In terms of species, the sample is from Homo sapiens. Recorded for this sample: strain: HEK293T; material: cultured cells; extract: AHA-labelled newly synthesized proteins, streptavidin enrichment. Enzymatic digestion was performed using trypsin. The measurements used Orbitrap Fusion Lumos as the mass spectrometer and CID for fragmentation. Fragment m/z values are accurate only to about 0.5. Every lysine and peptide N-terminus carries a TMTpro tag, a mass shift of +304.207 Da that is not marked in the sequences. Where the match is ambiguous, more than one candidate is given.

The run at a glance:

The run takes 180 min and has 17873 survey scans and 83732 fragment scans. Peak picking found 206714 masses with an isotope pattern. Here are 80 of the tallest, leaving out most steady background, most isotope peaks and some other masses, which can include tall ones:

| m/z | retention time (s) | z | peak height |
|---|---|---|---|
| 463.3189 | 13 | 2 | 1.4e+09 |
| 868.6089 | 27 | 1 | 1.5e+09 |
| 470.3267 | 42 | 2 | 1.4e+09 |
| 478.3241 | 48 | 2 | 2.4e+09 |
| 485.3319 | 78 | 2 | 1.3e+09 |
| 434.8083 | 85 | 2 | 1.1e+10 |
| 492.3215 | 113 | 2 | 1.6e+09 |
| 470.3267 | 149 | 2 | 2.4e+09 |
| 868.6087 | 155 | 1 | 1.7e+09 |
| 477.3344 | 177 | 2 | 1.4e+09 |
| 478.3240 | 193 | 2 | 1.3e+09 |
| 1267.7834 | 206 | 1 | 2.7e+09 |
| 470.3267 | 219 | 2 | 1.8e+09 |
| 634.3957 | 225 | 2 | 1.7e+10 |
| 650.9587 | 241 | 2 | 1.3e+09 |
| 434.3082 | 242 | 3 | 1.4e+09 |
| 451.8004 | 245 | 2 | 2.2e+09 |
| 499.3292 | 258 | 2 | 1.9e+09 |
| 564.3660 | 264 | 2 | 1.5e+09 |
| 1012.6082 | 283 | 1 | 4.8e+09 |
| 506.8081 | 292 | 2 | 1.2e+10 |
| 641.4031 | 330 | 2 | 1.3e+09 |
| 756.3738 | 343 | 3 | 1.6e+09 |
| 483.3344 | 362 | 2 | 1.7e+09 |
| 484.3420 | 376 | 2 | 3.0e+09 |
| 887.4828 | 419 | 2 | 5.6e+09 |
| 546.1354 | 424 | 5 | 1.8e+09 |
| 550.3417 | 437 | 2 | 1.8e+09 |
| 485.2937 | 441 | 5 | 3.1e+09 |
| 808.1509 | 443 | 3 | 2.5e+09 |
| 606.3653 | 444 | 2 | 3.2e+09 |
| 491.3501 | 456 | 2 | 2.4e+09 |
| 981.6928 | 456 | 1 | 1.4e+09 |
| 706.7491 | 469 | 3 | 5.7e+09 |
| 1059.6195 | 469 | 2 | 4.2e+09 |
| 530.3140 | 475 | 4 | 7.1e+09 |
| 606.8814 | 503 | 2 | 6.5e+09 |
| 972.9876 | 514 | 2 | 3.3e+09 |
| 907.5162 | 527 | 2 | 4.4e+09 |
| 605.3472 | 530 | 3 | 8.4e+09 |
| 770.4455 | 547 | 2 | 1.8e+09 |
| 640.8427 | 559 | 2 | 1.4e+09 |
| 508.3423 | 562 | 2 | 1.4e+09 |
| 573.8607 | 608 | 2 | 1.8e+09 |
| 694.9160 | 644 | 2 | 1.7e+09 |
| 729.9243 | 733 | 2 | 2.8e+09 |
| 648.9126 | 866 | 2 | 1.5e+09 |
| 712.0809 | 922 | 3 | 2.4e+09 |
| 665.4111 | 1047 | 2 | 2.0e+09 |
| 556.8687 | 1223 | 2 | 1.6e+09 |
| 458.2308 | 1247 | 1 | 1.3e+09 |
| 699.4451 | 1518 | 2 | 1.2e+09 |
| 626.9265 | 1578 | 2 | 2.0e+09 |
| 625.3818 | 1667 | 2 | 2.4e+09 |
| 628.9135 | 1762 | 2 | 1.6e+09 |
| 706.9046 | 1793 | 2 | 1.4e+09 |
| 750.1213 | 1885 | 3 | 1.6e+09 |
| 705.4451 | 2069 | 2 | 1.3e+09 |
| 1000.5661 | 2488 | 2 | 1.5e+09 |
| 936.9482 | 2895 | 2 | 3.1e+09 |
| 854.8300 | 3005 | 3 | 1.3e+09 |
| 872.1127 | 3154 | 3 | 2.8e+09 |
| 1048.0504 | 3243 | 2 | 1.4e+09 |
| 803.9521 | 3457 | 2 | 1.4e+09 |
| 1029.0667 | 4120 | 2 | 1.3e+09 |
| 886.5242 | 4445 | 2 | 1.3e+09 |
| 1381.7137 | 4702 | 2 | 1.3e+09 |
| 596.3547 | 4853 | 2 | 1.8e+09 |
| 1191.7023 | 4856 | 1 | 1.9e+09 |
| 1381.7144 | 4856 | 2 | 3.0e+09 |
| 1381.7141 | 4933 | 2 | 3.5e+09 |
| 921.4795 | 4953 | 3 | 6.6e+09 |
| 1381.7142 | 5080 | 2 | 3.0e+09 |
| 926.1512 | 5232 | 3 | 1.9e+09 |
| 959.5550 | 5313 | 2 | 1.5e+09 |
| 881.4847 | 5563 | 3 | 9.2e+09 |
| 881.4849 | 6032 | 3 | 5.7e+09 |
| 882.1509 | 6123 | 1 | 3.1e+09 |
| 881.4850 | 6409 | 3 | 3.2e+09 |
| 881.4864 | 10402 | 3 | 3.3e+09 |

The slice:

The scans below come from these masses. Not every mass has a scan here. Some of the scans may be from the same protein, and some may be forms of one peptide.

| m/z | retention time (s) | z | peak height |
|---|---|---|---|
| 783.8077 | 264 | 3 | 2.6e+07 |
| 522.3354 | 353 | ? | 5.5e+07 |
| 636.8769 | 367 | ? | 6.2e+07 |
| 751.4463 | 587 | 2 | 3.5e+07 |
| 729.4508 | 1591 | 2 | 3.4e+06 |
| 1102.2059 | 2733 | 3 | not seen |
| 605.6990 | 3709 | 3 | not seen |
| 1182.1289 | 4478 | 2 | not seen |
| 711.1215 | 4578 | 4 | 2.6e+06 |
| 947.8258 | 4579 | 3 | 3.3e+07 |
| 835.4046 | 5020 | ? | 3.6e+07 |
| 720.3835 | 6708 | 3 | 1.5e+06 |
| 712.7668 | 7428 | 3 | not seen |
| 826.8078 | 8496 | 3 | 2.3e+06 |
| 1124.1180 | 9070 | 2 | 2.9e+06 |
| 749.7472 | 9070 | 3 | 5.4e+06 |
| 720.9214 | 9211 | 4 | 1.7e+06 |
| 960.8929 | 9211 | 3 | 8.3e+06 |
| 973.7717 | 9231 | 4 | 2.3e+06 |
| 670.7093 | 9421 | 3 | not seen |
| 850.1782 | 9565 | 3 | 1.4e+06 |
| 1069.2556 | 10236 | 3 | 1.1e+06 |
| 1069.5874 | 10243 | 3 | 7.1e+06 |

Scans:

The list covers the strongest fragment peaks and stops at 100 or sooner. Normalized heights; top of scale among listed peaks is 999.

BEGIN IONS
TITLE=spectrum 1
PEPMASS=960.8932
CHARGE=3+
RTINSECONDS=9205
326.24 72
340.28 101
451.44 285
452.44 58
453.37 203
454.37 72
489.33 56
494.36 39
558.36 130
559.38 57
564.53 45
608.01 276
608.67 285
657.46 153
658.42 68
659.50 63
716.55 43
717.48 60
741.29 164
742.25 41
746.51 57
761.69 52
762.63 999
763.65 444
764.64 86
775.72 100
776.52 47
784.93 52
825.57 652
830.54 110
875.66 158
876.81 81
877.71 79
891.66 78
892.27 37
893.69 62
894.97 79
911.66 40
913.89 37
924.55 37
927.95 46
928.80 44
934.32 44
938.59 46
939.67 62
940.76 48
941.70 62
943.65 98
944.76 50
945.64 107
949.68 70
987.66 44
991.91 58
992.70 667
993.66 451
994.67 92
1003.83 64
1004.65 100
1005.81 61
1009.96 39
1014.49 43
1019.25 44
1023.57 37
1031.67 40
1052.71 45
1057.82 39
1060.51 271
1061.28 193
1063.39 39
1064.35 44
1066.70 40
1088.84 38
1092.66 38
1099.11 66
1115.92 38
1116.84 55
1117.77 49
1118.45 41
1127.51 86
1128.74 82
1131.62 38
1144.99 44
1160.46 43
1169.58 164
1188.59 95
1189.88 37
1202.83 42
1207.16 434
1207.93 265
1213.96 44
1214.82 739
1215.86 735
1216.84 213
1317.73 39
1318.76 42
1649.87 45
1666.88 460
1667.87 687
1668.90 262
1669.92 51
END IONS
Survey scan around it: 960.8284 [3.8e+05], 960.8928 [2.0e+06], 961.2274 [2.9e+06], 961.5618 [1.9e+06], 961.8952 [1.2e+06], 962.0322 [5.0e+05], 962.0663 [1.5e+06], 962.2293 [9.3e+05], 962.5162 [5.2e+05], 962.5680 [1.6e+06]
Fragment ions: y(1) (451.44) | y(1) M+1 (452.44) | y(2) (564.53) | y(8) 2+ (608.01) | y(9) 2+ (657.46) | b(10) 2+ (741.29) | b(4) (746.51) | y(4) (762.63) | y(4) M+1 (763.65) | b(11)-H2O 2+ (775.72) | y(5) (875.66) | y(5) M+1 (876.81) | b(5) (893.69) | y(6)-NH3 (987.66) | b(6) (992.70) | b(6) M+1 (993.66) | b(15) 2+ (1003.83) | y(6) (1004.65) | y(6) M+1 (1005.81) | b(16) 2+ (1060.51) | b(8) (1202.83) | y(8) (1214.82) | b(9) (1317.73) | b(12) (1666.88)
Assignment: QLAEFVPLDYSVPIEIPTIK
Reliability: secure, 99%

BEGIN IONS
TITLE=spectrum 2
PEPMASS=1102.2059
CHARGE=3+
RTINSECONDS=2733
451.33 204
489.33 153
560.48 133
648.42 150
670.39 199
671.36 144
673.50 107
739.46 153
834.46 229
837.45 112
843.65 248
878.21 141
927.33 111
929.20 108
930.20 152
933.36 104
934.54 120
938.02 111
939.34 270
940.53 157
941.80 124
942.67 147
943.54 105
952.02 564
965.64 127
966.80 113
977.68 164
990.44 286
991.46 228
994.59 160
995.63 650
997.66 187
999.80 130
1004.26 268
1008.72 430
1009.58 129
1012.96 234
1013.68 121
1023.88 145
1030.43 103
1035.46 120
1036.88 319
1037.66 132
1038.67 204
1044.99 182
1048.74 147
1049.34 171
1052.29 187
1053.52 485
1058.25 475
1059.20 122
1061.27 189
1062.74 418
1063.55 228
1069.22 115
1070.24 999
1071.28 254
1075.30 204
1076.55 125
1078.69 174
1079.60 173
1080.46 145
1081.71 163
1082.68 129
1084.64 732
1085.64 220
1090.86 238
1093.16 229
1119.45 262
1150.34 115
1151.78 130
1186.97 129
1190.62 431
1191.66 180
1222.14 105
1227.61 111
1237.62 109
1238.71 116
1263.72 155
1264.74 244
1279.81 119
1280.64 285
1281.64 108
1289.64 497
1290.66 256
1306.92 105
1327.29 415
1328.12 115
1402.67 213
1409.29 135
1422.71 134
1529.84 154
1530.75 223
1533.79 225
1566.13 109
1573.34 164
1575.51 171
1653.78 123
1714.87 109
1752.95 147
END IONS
Fragment ions: y(4) (489.33) | b(3) (648.42) | y(7) (834.46) | y(8) (933.36) | b(15) 2+ (952.02) | y(18) 2+ or b(6) (977.68) | y(9) (990.44) | y(9) M+1 (991.46) | b(16) 2+ (1008.72) | y(19) 2+ (1012.96) | b(17) 2+ (1058.25) | y(20) 2+ (1070.24) | b(7) (1078.69) | b(18)-H2O 2+ (1084.64) | y(10) (1119.45) | y(11) (1190.62) | y(11) M+1 (1191.66) | y(24) 2+ (1264.74) | b(22) 2+ (1279.81) | b(9) (1280.64) | b(9) M+1 (1281.64) | y(12) (1289.64) | y(12) M+1 (1290.66) | y(13) (1402.67) | b(11) (1422.71) | y(15) (1653.78)
Assignment: LTEESLTSDAANDNHIVAEGVSEESLNR
Reliability: secure, 99%

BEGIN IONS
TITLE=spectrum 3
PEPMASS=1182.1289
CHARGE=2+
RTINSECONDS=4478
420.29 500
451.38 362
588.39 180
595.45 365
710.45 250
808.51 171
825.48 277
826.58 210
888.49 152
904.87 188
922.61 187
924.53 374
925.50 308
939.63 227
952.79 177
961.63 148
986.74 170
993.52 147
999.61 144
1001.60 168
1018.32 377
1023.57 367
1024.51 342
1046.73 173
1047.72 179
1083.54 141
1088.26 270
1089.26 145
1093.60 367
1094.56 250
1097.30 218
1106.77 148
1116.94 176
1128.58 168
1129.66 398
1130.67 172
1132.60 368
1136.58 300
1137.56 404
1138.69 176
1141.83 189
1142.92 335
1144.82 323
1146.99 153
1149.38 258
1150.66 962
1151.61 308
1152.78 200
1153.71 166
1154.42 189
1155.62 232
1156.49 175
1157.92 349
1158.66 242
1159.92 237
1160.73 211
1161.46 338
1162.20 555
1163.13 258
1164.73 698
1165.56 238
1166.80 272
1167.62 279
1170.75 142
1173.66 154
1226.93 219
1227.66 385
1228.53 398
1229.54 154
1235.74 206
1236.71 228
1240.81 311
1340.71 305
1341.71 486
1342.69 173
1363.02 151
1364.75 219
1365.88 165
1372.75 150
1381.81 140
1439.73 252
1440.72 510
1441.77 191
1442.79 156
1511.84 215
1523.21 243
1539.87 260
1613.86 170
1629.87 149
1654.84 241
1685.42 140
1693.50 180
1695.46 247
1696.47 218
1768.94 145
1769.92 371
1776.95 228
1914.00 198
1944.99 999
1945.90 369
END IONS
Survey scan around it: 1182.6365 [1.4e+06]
Fragment ions: b(1) (420.29) | y(1) (451.38) | b(3) (588.39) | y(3) (595.45) | y(4) (710.45) | a(5) (808.51) | y(5) (825.48) | y(13) 2+ (888.49) | y(6) (924.53) | b(6) (999.61) | y(7) (1023.57) | b(7) (1128.58) | y(8) (1136.58) | b(8) (1227.66) | y(9) (1235.74) | b(9) (1340.71) | y(10) (1364.75) | y(10) M+1 (1365.88) | b(10) (1439.73) | b(13) (1768.94)
Assignment: DPAFTYEVIVVDDGSK
Reliability: probable, 90%

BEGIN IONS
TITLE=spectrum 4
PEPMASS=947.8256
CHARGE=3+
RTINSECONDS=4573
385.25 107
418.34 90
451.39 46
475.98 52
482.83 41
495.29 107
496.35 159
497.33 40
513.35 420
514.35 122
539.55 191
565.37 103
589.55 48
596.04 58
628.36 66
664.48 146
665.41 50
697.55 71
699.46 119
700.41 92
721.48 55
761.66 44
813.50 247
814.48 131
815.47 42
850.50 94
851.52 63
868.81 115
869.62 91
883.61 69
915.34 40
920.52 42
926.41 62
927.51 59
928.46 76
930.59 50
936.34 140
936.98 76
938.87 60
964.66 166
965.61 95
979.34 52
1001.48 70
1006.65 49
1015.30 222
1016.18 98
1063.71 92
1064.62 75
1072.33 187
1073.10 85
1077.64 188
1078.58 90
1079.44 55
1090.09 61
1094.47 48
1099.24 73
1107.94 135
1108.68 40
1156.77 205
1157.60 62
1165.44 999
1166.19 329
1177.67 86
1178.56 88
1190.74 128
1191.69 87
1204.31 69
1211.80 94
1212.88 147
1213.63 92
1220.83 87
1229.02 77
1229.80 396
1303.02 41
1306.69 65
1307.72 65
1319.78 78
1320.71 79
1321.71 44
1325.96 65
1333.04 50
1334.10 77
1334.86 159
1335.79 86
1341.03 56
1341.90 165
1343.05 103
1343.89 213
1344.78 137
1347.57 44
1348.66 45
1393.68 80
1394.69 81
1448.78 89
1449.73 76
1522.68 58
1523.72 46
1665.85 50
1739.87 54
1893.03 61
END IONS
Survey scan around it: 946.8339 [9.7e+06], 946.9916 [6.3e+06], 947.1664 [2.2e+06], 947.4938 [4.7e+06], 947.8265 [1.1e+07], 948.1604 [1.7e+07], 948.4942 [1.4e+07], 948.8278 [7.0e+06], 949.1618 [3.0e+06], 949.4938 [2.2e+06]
Fragment ions: y(3) (385.25) | b(1) (418.34) | y(4)-H2O (495.29) | y(4)-NH3 (496.35) | y(4)-NH3 M+1 (497.33) | y(4) (513.35) | y(4) M+1 (514.35) | b(7) 2+ (539.55) | b(2) (565.37) | y(5) (628.36) | b(3) (664.48) | b(3) M+1 (665.41) | y(12) 2+ (697.55) | y(6) (699.46) | b(4) (721.48) | y(7) (813.50) | y(7) M+1 (814.48) | b(5) (850.50) | b(5) M+1 (851.52) | y(16)-H2O 2+ (930.59) | b(6) (964.66) | b(6) M+1 (965.61) | b(15) 2+ (1015.30) | y(9) or b(16)-NH3 2+ (1063.71) | b(16) 2+ (1072.33) | b(7) (1077.64) | b(7) M+1 (1078.58) | b(17) 2+ (1107.94) | b(18) 2+ (1165.44) | y(10) (1177.67) | b(8) (1190.74) | b(8) M+1 (1191.69) | y(21) 2+ (1212.88) | y(11) (1306.69) | y(11) M+1 (1307.72) | b(9) (1319.78) | b(9) M+1 (1320.71) | y(12) (1393.68) | y(12) M+1 (1394.69) | b(10) (1448.78) | b(10) M+1 (1449.73) | y(13) (1522.68) | y(13) M+1 (1523.72)
Assignment: IFVGENILEESENLHNADQPLR
Reliability: secure, 99%

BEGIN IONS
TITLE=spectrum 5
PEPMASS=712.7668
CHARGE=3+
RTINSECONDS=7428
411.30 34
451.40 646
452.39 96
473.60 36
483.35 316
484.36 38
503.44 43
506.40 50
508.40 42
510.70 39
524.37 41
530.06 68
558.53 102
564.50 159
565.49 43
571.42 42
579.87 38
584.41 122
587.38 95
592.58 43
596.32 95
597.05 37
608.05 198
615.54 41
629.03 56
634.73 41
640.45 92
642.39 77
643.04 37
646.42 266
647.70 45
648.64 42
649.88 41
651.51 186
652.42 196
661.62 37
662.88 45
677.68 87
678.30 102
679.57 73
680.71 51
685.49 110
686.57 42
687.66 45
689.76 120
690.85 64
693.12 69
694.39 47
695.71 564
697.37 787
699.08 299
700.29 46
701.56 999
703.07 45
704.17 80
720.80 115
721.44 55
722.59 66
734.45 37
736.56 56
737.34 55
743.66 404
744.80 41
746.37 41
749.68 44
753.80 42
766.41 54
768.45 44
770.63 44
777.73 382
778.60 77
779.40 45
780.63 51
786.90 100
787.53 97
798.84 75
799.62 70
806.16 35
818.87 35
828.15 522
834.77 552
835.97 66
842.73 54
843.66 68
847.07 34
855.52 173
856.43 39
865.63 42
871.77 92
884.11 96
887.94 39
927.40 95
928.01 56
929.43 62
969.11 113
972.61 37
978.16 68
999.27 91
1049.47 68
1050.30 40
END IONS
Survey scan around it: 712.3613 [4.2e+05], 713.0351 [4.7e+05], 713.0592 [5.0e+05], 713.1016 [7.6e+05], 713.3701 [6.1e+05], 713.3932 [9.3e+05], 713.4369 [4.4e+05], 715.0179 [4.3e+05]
Fragment ions: y(1) (451.40) | y(1) M+1 (452.39) | b(9) 2+ (558.53) | y(2) (564.50) | y(2) M+1 (565.49) | b(4)-NH3 or y(9)-H2O 2+ (587.38) | y(9) 2+ (596.32) | b(10) 2+ (608.05) | y(3) (651.51) | b(12)-H2O 2+ (699.08) | y(4) (722.59) | b(13) 2+ (743.66) | b(14) 2+ (786.90) | b(15)-H2O 2+ (834.77)
Assignment: GGGQLDLLGVSLASLK
Reliability: probable, 90%

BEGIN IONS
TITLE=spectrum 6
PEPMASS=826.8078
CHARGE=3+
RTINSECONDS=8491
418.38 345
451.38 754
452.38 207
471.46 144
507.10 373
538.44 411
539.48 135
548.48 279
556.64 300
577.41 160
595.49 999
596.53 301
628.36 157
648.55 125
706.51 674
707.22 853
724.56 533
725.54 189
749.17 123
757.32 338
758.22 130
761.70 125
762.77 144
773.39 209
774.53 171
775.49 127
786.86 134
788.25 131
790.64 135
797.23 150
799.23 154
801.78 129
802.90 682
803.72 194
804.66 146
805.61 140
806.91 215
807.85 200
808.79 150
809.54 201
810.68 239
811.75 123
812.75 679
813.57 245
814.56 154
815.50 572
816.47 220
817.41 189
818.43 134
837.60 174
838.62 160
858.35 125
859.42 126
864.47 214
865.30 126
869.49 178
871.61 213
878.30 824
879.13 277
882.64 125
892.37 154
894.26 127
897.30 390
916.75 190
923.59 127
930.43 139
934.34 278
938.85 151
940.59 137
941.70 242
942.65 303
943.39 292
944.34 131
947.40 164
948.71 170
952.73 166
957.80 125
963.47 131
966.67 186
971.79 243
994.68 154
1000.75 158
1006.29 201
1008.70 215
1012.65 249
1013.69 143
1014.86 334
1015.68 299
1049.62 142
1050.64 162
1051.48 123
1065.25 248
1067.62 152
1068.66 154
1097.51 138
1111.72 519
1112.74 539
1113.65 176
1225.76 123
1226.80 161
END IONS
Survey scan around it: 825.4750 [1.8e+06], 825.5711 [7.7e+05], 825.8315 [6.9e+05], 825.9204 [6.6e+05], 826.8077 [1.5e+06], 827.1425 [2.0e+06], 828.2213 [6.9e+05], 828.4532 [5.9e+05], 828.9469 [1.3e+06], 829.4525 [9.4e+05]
Fragment ions: b(1) (418.38) | y(1) (451.38) | y(1) M+1 (452.38) | y(2) (538.44) | y(2) M+1 (539.48) | b(8) 2+ (556.64) | y(3)-H2O (577.41) | y(3) (595.49) | y(3) M+1 (596.53) | b(10) 2+ (706.51) | y(4) (724.56) | y(4) M+1 (725.54) | b(11) 2+ (757.32) | b(12)-H2O 2+ (812.75) | y(5) (837.60) | b(13) 2+ (878.30) | b(6) (941.70) | b(14) 2+ (942.65) | y(6) (966.67) | b(7)-H2O (994.68) | b(7) (1012.65) | b(7) M+1 (1013.69) | b(16) 2+ (1014.86) | y(7)-H2O (1049.62) | y(7)-NH3 (1050.64) | y(7)-NH3 M+1 (1051.48) | y(7) (1067.62) | b(8) (1111.72) | b(9) (1225.76)
Assignment: IPIAEIAVNWTEIEGSK
Reliability: secure, 99%

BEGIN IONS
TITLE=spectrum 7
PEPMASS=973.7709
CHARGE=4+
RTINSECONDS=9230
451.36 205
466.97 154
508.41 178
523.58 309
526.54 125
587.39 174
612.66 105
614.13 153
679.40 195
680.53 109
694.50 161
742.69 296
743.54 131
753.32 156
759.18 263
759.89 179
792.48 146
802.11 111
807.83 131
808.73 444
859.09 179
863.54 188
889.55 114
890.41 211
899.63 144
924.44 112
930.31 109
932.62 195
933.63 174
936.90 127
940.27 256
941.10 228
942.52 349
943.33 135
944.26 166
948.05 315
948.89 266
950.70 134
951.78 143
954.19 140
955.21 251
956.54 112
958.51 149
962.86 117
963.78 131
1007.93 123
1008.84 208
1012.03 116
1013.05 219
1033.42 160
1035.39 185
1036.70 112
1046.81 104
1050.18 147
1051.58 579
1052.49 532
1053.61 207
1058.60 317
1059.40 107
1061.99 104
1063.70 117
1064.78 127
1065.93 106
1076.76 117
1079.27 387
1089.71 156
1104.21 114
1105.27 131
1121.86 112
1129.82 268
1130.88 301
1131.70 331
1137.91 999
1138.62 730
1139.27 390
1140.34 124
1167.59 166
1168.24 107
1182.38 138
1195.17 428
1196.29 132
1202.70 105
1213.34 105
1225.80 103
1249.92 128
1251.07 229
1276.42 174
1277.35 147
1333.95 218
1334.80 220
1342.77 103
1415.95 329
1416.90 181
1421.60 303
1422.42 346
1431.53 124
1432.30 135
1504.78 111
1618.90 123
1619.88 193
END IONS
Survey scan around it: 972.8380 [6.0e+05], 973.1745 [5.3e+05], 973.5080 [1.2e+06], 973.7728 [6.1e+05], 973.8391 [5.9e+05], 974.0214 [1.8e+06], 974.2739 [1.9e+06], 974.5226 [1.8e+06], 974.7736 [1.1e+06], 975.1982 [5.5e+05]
Fragment ions: y(1) (451.36) | y(2) (508.41) | b(3) (679.40) | b(3) M+1 (680.53) | y(3) (694.50) | b(4) (792.48) | b(5) (863.54) | y(9) 2+ or y(17) 3+ (889.55) | b(6)-H2O (932.62) | b(6) (950.70) | y(6) (1051.58) | b(7) (1063.70) | b(17)-H2O 2+ (1130.88) | y(14) 2+ (1137.91) | y(16) 2+ (1276.42) | y(17) 2+ (1333.95) | b(19) 2+ (1421.60) | b(10) (1504.78) | b(11) (1618.90)
Assignment: FNIIASLYDYNPNLATYMKPEMWGK
Reliability: secure, 99%

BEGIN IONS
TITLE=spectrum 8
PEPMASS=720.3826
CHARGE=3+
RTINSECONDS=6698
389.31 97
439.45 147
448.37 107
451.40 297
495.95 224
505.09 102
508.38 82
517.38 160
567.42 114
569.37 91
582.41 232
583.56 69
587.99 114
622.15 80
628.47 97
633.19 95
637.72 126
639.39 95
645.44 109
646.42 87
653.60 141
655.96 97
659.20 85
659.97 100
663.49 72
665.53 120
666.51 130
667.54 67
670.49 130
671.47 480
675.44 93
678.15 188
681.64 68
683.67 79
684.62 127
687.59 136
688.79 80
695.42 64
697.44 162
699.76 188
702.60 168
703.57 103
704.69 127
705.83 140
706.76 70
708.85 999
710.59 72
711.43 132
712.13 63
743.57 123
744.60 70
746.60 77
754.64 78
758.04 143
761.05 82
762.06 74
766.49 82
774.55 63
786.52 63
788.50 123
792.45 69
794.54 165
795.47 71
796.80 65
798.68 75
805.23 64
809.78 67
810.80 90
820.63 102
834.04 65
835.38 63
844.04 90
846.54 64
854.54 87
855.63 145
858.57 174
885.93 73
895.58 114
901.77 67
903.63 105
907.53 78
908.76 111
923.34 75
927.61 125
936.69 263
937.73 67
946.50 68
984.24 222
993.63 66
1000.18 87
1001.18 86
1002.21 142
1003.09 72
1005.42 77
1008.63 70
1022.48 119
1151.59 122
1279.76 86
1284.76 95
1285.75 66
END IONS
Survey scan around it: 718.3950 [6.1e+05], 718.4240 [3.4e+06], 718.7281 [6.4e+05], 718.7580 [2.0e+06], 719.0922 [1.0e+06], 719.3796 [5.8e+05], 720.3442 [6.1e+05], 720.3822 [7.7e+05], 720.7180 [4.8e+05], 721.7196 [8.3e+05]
Fragment ions: y(3) (389.31) | y(4) (517.38) | b(2) (567.42) | b(7) 2+ (569.37) | y(10) 2+ (633.19) | y(5) (645.44) | b(3) (666.51) | b(3) M+1 (667.54) | y(11) 2+ (683.67) | b(9) 2+ (684.62) | b(10) 2+ (758.04) | y(6)-H2O (774.55) | y(6) (792.45) | b(4) (794.54) | b(4) M+1 (795.47) | y(14) 2+ (846.54) | b(5) (895.58) | y(7) (907.53) | b(13) 2+ (936.69) | b(6) (1008.63) | y(8) (1022.48) | y(9) (1151.59)
Assignment: YVVQTLEDDFQQTLR
Reliability: probable, 90%

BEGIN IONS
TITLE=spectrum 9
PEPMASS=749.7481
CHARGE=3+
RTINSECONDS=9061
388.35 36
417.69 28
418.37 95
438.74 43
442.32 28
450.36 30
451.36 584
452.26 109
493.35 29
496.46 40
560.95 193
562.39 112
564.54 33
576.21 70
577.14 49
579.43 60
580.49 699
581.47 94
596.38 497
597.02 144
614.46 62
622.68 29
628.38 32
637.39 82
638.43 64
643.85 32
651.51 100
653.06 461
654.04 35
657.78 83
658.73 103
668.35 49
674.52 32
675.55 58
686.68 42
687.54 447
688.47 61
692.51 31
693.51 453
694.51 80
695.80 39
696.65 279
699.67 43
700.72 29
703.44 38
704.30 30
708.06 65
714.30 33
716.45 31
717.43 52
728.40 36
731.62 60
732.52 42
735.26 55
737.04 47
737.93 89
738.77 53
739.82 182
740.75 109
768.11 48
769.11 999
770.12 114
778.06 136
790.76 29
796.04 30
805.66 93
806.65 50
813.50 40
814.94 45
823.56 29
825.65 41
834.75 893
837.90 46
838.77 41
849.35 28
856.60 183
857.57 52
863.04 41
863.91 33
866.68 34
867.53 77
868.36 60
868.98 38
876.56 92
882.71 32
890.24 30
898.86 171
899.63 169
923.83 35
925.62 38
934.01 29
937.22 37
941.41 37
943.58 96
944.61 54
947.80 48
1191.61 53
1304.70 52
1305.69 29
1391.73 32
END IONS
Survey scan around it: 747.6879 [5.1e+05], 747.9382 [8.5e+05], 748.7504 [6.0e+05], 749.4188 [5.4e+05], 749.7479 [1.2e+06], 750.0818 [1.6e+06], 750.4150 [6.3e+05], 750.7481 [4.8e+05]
Fragment ions: b(1) (418.37) | y(1) (451.36) | y(1) M+1 (452.26) | b(7) 2+ (560.95) | y(2)-H2O (562.39) | y(7) 2+ (564.54) | y(2) (580.49) | y(2) M+1 (581.47) | b(8) 2+ (596.38) | b(3) (614.46) | b(9) 2+ (653.06) | b(10)-H2O 2+ (687.54) | y(3) (693.51) | y(3) M+1 (694.51) | b(10) 2+ (696.65) | b(11)-H2O 2+ (769.11) | b(11) 2+ (778.06) | b(12) 2+ (834.75) | y(4) (856.60) | y(4) M+1 (857.57) | b(5) (876.56) | b(13) 2+ (898.86) | y(5)-H2O (925.62) | y(5) (943.58) | y(5) M+1 (944.61) | b(8) (1191.61) | b(9) (1304.70) | b(9) M+1 (1305.69) | b(10) (1391.73)
Assignment: LPVMMDEALSYLEK
Reliability: secure, 99%

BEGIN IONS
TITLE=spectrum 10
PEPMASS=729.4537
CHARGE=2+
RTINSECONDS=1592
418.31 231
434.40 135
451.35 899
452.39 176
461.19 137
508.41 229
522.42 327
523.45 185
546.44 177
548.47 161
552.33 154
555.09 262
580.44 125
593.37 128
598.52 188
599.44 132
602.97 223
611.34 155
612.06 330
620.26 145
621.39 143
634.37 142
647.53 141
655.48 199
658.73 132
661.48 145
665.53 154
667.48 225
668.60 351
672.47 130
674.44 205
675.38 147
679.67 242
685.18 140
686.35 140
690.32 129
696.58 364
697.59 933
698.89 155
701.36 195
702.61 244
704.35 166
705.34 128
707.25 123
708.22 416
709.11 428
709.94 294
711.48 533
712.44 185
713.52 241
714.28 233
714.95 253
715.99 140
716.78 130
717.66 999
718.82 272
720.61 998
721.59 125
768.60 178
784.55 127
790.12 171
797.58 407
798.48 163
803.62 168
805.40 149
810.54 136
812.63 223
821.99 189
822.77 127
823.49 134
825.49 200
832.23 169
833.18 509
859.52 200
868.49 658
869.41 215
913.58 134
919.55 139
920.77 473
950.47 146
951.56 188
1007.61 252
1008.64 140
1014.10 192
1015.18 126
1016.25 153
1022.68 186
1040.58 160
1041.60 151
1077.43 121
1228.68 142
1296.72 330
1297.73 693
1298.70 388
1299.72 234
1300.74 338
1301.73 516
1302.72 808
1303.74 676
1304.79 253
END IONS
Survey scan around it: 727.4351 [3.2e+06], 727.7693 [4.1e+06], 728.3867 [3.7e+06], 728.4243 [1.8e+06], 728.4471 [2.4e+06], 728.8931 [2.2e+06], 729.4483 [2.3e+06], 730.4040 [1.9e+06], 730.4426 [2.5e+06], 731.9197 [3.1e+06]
Fragment ions: b(1) (418.31) | y(1) (451.35) | y(1) M+1 (452.39) | y(2) (508.41) | b(2) (546.44) | y(3) (655.48) | b(4)-H2O (672.47) | b(4) (690.32) | precursor-H2O 2+ (720.61) | y(4) (768.60) | b(5) (803.62) | y(5) (825.49) | b(6) (950.47) | b(7) (1007.61) | b(7) M+1 (1008.64) | y(7) (1040.58)
Assignment: IQSGIFGK
Reliability: probable, 90%

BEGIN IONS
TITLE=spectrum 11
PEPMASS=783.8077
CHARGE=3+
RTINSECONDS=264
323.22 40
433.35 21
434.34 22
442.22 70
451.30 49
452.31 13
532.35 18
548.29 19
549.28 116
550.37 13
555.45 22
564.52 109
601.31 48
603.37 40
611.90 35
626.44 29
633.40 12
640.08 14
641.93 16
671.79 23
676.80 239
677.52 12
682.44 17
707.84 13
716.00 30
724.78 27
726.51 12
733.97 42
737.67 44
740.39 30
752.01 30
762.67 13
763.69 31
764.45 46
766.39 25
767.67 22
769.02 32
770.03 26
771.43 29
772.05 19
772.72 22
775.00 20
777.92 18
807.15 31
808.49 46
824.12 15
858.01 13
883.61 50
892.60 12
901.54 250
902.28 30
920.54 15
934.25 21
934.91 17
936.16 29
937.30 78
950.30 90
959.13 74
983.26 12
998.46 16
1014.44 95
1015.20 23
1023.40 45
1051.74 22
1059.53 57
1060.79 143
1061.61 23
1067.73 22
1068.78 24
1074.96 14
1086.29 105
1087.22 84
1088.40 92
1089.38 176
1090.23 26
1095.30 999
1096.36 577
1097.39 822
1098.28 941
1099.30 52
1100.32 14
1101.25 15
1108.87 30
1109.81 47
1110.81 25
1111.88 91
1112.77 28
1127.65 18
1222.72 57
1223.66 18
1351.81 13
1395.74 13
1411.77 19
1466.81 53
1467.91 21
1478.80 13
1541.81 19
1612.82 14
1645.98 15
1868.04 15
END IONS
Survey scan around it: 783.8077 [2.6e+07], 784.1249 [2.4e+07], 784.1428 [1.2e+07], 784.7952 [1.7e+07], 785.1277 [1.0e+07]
Fragment ions: y(1)-NH3 (434.34) | y(1) (451.30) | y(1) M+1 (452.31) | y(4) 2+ (564.52) | b(6) 2+ (611.90) | b(7) 2+ (676.80) | b(8) 2+ (733.97) | b(1) (737.67) | y(8) 2+ (771.43) | y(9) 2+ (807.15) | b(2) (808.49) | y(2) (883.61) | b(9) 2+ (950.30) | y(4)-H2O (1109.81) | y(4)-H2O M+1 (1110.81) | b(6) (1222.72) | b(6) M+1 (1223.66) | b(7) (1351.81) | b(8) (1466.81) | b(8) M+1 (1467.91) | y(8) (1541.81)
Assignment: KAPTTDEDKK
Reliability: secure, 99%

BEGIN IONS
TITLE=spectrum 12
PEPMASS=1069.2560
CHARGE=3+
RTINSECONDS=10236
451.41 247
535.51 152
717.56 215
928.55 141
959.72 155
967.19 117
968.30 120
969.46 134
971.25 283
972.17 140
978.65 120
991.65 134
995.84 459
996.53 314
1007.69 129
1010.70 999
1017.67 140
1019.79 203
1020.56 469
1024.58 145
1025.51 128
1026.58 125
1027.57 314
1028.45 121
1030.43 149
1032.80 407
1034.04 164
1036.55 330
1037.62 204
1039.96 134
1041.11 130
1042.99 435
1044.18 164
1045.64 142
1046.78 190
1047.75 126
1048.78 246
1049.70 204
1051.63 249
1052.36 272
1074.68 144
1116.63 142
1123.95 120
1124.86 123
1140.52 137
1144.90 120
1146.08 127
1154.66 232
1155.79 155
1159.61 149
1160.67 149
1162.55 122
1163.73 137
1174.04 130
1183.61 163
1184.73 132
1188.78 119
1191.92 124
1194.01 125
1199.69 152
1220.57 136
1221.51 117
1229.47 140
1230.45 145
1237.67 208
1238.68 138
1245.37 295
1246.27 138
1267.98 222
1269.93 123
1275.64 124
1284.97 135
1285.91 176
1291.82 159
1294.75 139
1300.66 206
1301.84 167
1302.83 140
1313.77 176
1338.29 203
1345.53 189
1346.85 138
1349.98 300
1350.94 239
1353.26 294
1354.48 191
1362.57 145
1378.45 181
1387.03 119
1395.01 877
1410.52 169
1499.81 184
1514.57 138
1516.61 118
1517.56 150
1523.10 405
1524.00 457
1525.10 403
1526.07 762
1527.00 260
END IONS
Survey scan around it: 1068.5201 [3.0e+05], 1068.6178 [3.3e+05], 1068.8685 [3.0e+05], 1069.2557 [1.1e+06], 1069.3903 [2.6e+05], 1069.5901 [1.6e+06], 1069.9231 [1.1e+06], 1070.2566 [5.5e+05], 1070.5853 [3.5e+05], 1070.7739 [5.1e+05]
Fragment ions: y(1) (451.41) | b(4) (717.56) | y(10) 2+ (928.55) | b(6) (959.72) | y(4)-H2O (1051.63) | b(7) (1074.68) | y(14) 2+ (1188.78) | b(8) (1237.67) | b(8) M+1 (1238.68) | y(15) 2+ (1245.37) | y(6) (1313.77) | y(17) 2+ (1338.29) | b(17) 2+ (1349.98) | b(18) 2+ (1378.45) | y(18) 2+ (1395.01) | y(7) (1499.81)
Assignment: ILADLEDYLNELWEDKEGK
Reliability: secure, 99%

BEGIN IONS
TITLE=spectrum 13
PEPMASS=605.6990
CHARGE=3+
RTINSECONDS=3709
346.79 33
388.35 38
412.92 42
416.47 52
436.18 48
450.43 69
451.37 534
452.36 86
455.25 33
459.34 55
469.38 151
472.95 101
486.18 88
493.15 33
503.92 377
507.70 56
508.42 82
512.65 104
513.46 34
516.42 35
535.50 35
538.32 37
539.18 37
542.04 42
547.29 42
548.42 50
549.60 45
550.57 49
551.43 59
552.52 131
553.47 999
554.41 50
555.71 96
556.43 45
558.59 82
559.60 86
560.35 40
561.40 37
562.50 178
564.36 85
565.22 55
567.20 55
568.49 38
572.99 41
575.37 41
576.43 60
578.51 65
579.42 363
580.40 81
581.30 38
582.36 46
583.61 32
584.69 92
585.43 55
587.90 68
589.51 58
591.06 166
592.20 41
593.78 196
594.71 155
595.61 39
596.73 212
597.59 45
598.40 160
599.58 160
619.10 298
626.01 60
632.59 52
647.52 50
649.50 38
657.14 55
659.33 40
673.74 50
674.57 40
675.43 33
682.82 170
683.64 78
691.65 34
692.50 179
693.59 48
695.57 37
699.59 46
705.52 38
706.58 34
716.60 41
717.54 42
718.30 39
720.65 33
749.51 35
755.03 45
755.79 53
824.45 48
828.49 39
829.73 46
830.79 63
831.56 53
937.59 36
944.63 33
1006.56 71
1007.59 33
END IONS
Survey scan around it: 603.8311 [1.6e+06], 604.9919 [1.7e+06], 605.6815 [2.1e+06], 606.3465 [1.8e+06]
Fragment ions: y(1) (451.37) | y(1) M+1 (452.36) | b(6) 2+ (469.38) | b(7)-H2O 2+ (503.92) | b(7) 2+ (512.65) | b(8)-H2O 2+ (553.47) | b(8) 2+ (562.50) | y(2) (579.42) | y(2) M+1 (580.40) | b(9) 2+ (619.10) | b(10) 2+ (682.82) | y(3) (692.50) | y(3) M+1 (693.59) | b(5) (824.45) | b(6) (937.59)
Assignment: YGAEVISVLQK
Reliability: secure, 99%

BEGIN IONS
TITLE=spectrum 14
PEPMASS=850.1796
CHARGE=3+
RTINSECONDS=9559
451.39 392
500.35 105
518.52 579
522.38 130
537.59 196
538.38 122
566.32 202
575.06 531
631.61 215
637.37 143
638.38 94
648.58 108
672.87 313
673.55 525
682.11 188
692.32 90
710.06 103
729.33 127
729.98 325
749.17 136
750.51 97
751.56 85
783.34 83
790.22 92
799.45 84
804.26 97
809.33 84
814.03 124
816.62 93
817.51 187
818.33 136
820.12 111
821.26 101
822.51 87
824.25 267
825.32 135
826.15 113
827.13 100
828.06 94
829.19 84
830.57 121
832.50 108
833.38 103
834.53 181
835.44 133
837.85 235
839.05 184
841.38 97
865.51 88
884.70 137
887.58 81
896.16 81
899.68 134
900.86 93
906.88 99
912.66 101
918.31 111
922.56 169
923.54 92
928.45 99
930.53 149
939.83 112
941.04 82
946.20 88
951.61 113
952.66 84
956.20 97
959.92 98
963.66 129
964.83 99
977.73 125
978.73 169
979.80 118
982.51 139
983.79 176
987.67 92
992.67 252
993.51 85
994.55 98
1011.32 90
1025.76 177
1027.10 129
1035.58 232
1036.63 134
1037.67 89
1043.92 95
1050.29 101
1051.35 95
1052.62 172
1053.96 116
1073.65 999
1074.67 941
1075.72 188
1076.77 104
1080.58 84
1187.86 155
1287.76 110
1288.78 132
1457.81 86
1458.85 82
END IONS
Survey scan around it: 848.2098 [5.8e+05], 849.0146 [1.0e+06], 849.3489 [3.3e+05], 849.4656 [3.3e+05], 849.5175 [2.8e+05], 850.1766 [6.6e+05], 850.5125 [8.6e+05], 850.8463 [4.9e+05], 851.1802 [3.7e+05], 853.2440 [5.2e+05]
Fragment ions: y(4) (500.35) | b(7) 2+ or y(14)-H2O 3+ (518.52) | b(8) 2+ (575.06) | y(5) (637.37) | b(10)-H2O 2+ (672.87) | b(10) 2+ (682.11) | y(6) (750.51) | b(5) (865.51) | b(7) (1035.58) | b(7) M+1 (1036.63) | y(9) (1073.65) | b(19) 2+ (1187.86) | y(11) (1287.76)
Assignment: WTTTALGLLTIPIIIHPIDR
Reliability: probable, 90%

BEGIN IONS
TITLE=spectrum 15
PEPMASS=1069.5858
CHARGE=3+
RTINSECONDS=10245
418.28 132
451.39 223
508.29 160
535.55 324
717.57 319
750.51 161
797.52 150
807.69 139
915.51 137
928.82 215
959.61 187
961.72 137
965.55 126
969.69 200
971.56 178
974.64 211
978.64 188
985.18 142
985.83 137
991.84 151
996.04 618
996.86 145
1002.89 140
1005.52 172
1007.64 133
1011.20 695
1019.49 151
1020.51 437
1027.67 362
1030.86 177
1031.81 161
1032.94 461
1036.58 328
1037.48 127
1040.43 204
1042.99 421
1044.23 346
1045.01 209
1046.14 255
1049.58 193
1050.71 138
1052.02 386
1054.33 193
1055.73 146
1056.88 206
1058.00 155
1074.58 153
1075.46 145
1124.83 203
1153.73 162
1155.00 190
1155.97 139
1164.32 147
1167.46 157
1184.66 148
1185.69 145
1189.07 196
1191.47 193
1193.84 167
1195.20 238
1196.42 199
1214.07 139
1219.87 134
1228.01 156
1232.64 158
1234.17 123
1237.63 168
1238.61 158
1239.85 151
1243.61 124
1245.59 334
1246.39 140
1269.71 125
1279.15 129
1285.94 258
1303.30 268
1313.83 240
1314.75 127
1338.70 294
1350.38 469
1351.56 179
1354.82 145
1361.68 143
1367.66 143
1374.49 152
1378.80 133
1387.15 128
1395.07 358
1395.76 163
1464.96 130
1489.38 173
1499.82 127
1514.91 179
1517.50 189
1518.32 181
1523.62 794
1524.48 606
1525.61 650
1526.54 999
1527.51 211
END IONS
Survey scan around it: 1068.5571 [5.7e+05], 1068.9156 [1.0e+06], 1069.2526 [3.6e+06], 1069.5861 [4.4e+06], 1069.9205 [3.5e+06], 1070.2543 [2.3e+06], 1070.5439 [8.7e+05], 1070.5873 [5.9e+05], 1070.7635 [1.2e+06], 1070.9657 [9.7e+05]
Fragment ions: b(1) (418.28) | y(1) (451.39) | y(2) (508.29) | y(4) 2+ (535.55) | b(4) (717.57) | y(7) 2+ or y(13) 3+ (750.51) | b(6) (959.61) | y(11) 2+ (985.83) | b(7) (1074.58) | y(13) 2+ (1124.83) | y(5) (1184.66) | y(14) 2+ (1189.07) | b(8) (1237.63) | b(8) M+1 (1238.61) | y(15) 2+ (1245.59) | b(16) 2+ (1285.94) | y(16) 2+ (1303.30) | y(6) (1313.83) | y(6) M+1 (1314.75) | y(17) 2+ (1338.70) | b(17) 2+ (1350.38) | b(18) 2+ (1378.80) | y(18) 2+ (1395.07) | y(7) (1499.82)
Assignment: ILADLEDYLN(deam)ELWEDKEGK
Reliability: outside chance, 30%
Also possible: ILADLEDYLNELWEDKEGK selected as M+1, outside chance, 10%; something unlisted, uncertain, 60%

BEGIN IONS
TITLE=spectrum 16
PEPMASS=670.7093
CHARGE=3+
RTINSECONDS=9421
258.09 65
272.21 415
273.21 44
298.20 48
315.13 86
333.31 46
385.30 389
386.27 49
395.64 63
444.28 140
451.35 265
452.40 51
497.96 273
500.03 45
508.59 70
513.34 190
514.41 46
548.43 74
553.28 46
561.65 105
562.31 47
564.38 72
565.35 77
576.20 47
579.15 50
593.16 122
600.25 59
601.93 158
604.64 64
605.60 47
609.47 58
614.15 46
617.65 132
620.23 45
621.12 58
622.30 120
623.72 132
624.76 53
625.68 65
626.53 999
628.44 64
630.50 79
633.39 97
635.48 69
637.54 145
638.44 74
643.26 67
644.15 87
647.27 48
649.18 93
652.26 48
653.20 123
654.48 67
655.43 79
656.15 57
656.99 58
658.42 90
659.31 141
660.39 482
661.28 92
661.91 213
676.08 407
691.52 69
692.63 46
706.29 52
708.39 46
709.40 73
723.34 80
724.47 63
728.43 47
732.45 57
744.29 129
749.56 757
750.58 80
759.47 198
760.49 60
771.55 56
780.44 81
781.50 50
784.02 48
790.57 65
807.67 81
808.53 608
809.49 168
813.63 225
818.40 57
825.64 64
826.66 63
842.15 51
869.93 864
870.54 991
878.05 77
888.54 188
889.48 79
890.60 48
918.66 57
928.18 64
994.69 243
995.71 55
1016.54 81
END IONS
Fragment ions: y(2) (272.21) | y(3) (385.30) | y(3) M+1 (386.27) | b(6) 2+ (497.96) | y(4) (513.34) | y(4) M+1 (514.41) | y(9) 2+ (601.93) | b(3) (622.30) | b(8) 2+ (626.53) | y(5) (660.39) | y(5) M+1 (661.28) | b(9) 2+ (676.08) | b(4) (709.40) | b(10) 2+ (749.56) | y(6) (759.47) | y(6) M+1 (760.49) | b(5) (808.53) | b(5) M+1 (809.49) | b(11) 2+ (813.63) | b(12) 2+ (869.93) | y(7) (888.54) | y(7) M+1 (889.48) | b(6) (994.69) | b(6) M+1 (995.71) | y(8) (1016.54)
Assignment: GLFSVWQEVFQLPR
Reliability: secure, 99%

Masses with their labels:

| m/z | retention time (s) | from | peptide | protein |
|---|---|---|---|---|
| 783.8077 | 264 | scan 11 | KAPTTDEDKK | EIF3CL (or a close relative) |
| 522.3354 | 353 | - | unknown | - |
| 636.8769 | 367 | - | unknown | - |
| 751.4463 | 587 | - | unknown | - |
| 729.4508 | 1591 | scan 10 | IQSGIFGK | BLM |
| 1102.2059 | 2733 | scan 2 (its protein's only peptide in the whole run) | LTEESLTSDAANDNHIVAEGVSEESLNR | TTC39C (rests on one peptide) |
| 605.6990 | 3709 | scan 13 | YGAEVISVLQK | BLM |
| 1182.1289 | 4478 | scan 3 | DPAFTYEVIVVDDGSK | ALG5 |
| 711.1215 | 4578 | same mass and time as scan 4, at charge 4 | IFVGENILEESENLHNADQPLR | EIF3CL (or a close relative) |
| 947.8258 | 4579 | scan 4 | IFVGENILEESENLHNADQPLR | EIF3CL (or a close relative) |
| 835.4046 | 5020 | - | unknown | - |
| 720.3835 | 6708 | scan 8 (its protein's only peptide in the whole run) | YVVQTLEDDFQQTLR | SIMC1 (rests on one peptide) |
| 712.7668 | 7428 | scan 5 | GGGQLDLLGVSLASLK | CHTF18 |
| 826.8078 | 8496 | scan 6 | IPIAEIAVNWTEIEGSK | ALG5 |
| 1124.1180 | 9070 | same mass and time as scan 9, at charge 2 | LPVMMDEALSYLEK | ALG5 |
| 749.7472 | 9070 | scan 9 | LPVMMDEALSYLEK | ALG5 |
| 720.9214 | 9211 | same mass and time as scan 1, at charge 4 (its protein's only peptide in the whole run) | QLAEFVPLDYSVPIEIPTIK | MRPS30 (rests on one peptide) |
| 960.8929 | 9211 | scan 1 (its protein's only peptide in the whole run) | QLAEFVPLDYSVPIEIPTIK | MRPS30 (rests on one peptide) |
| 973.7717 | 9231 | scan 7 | FNIIASLYDYNPNLATYMKPEMWGK | EIF3CL (or a close relative) |
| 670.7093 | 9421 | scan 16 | GLFSVWQEVFQLPR | CHTF18 |
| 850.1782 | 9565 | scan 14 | WTTTALGLLTIPIIIHPIDR | MTFP1 |
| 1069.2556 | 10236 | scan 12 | ILADLEDYLNELWEDKEGK | EIF3CL (or a close relative) |
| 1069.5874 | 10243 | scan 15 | ILADLEDYLN(deam)ELWEDKEGK (only a guess) | EIF3CL (or a close relative), if the peptide is right |

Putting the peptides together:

- Scans 3, 6 and 9: 3 peptides of Dolichyl-phosphate beta-glucosyltransferase (ALG5, Q9Y673). These scans cover residues 80-93, 98-113 and 273-289 of its 324 residues.
- Scans 4, 7, 11 and 12: 4 peptides of Eukaryotic translation initiation factor 3 subunit C-like protein (EIF3CL, B5ME19). These scans cover residues 109-127, 259-268, 377-401 and 419-440 of its 914 residues. Each could also come from a close relative. Scan 15 may belong here too.
- Scans 5 and 16: 2 peptides of Chromosome transmission fidelity protein 18 homolog (CHTF18, Q8WVB6). These scans cover residues 212-227 and 585-598 of its 975 residues.
- Scans 10 and 13: 2 peptides of RecQ-like DNA helicase BLM (BLM, P54132). These scans cover residues 1126-1133 and 1274-1284 of its 1417 residues.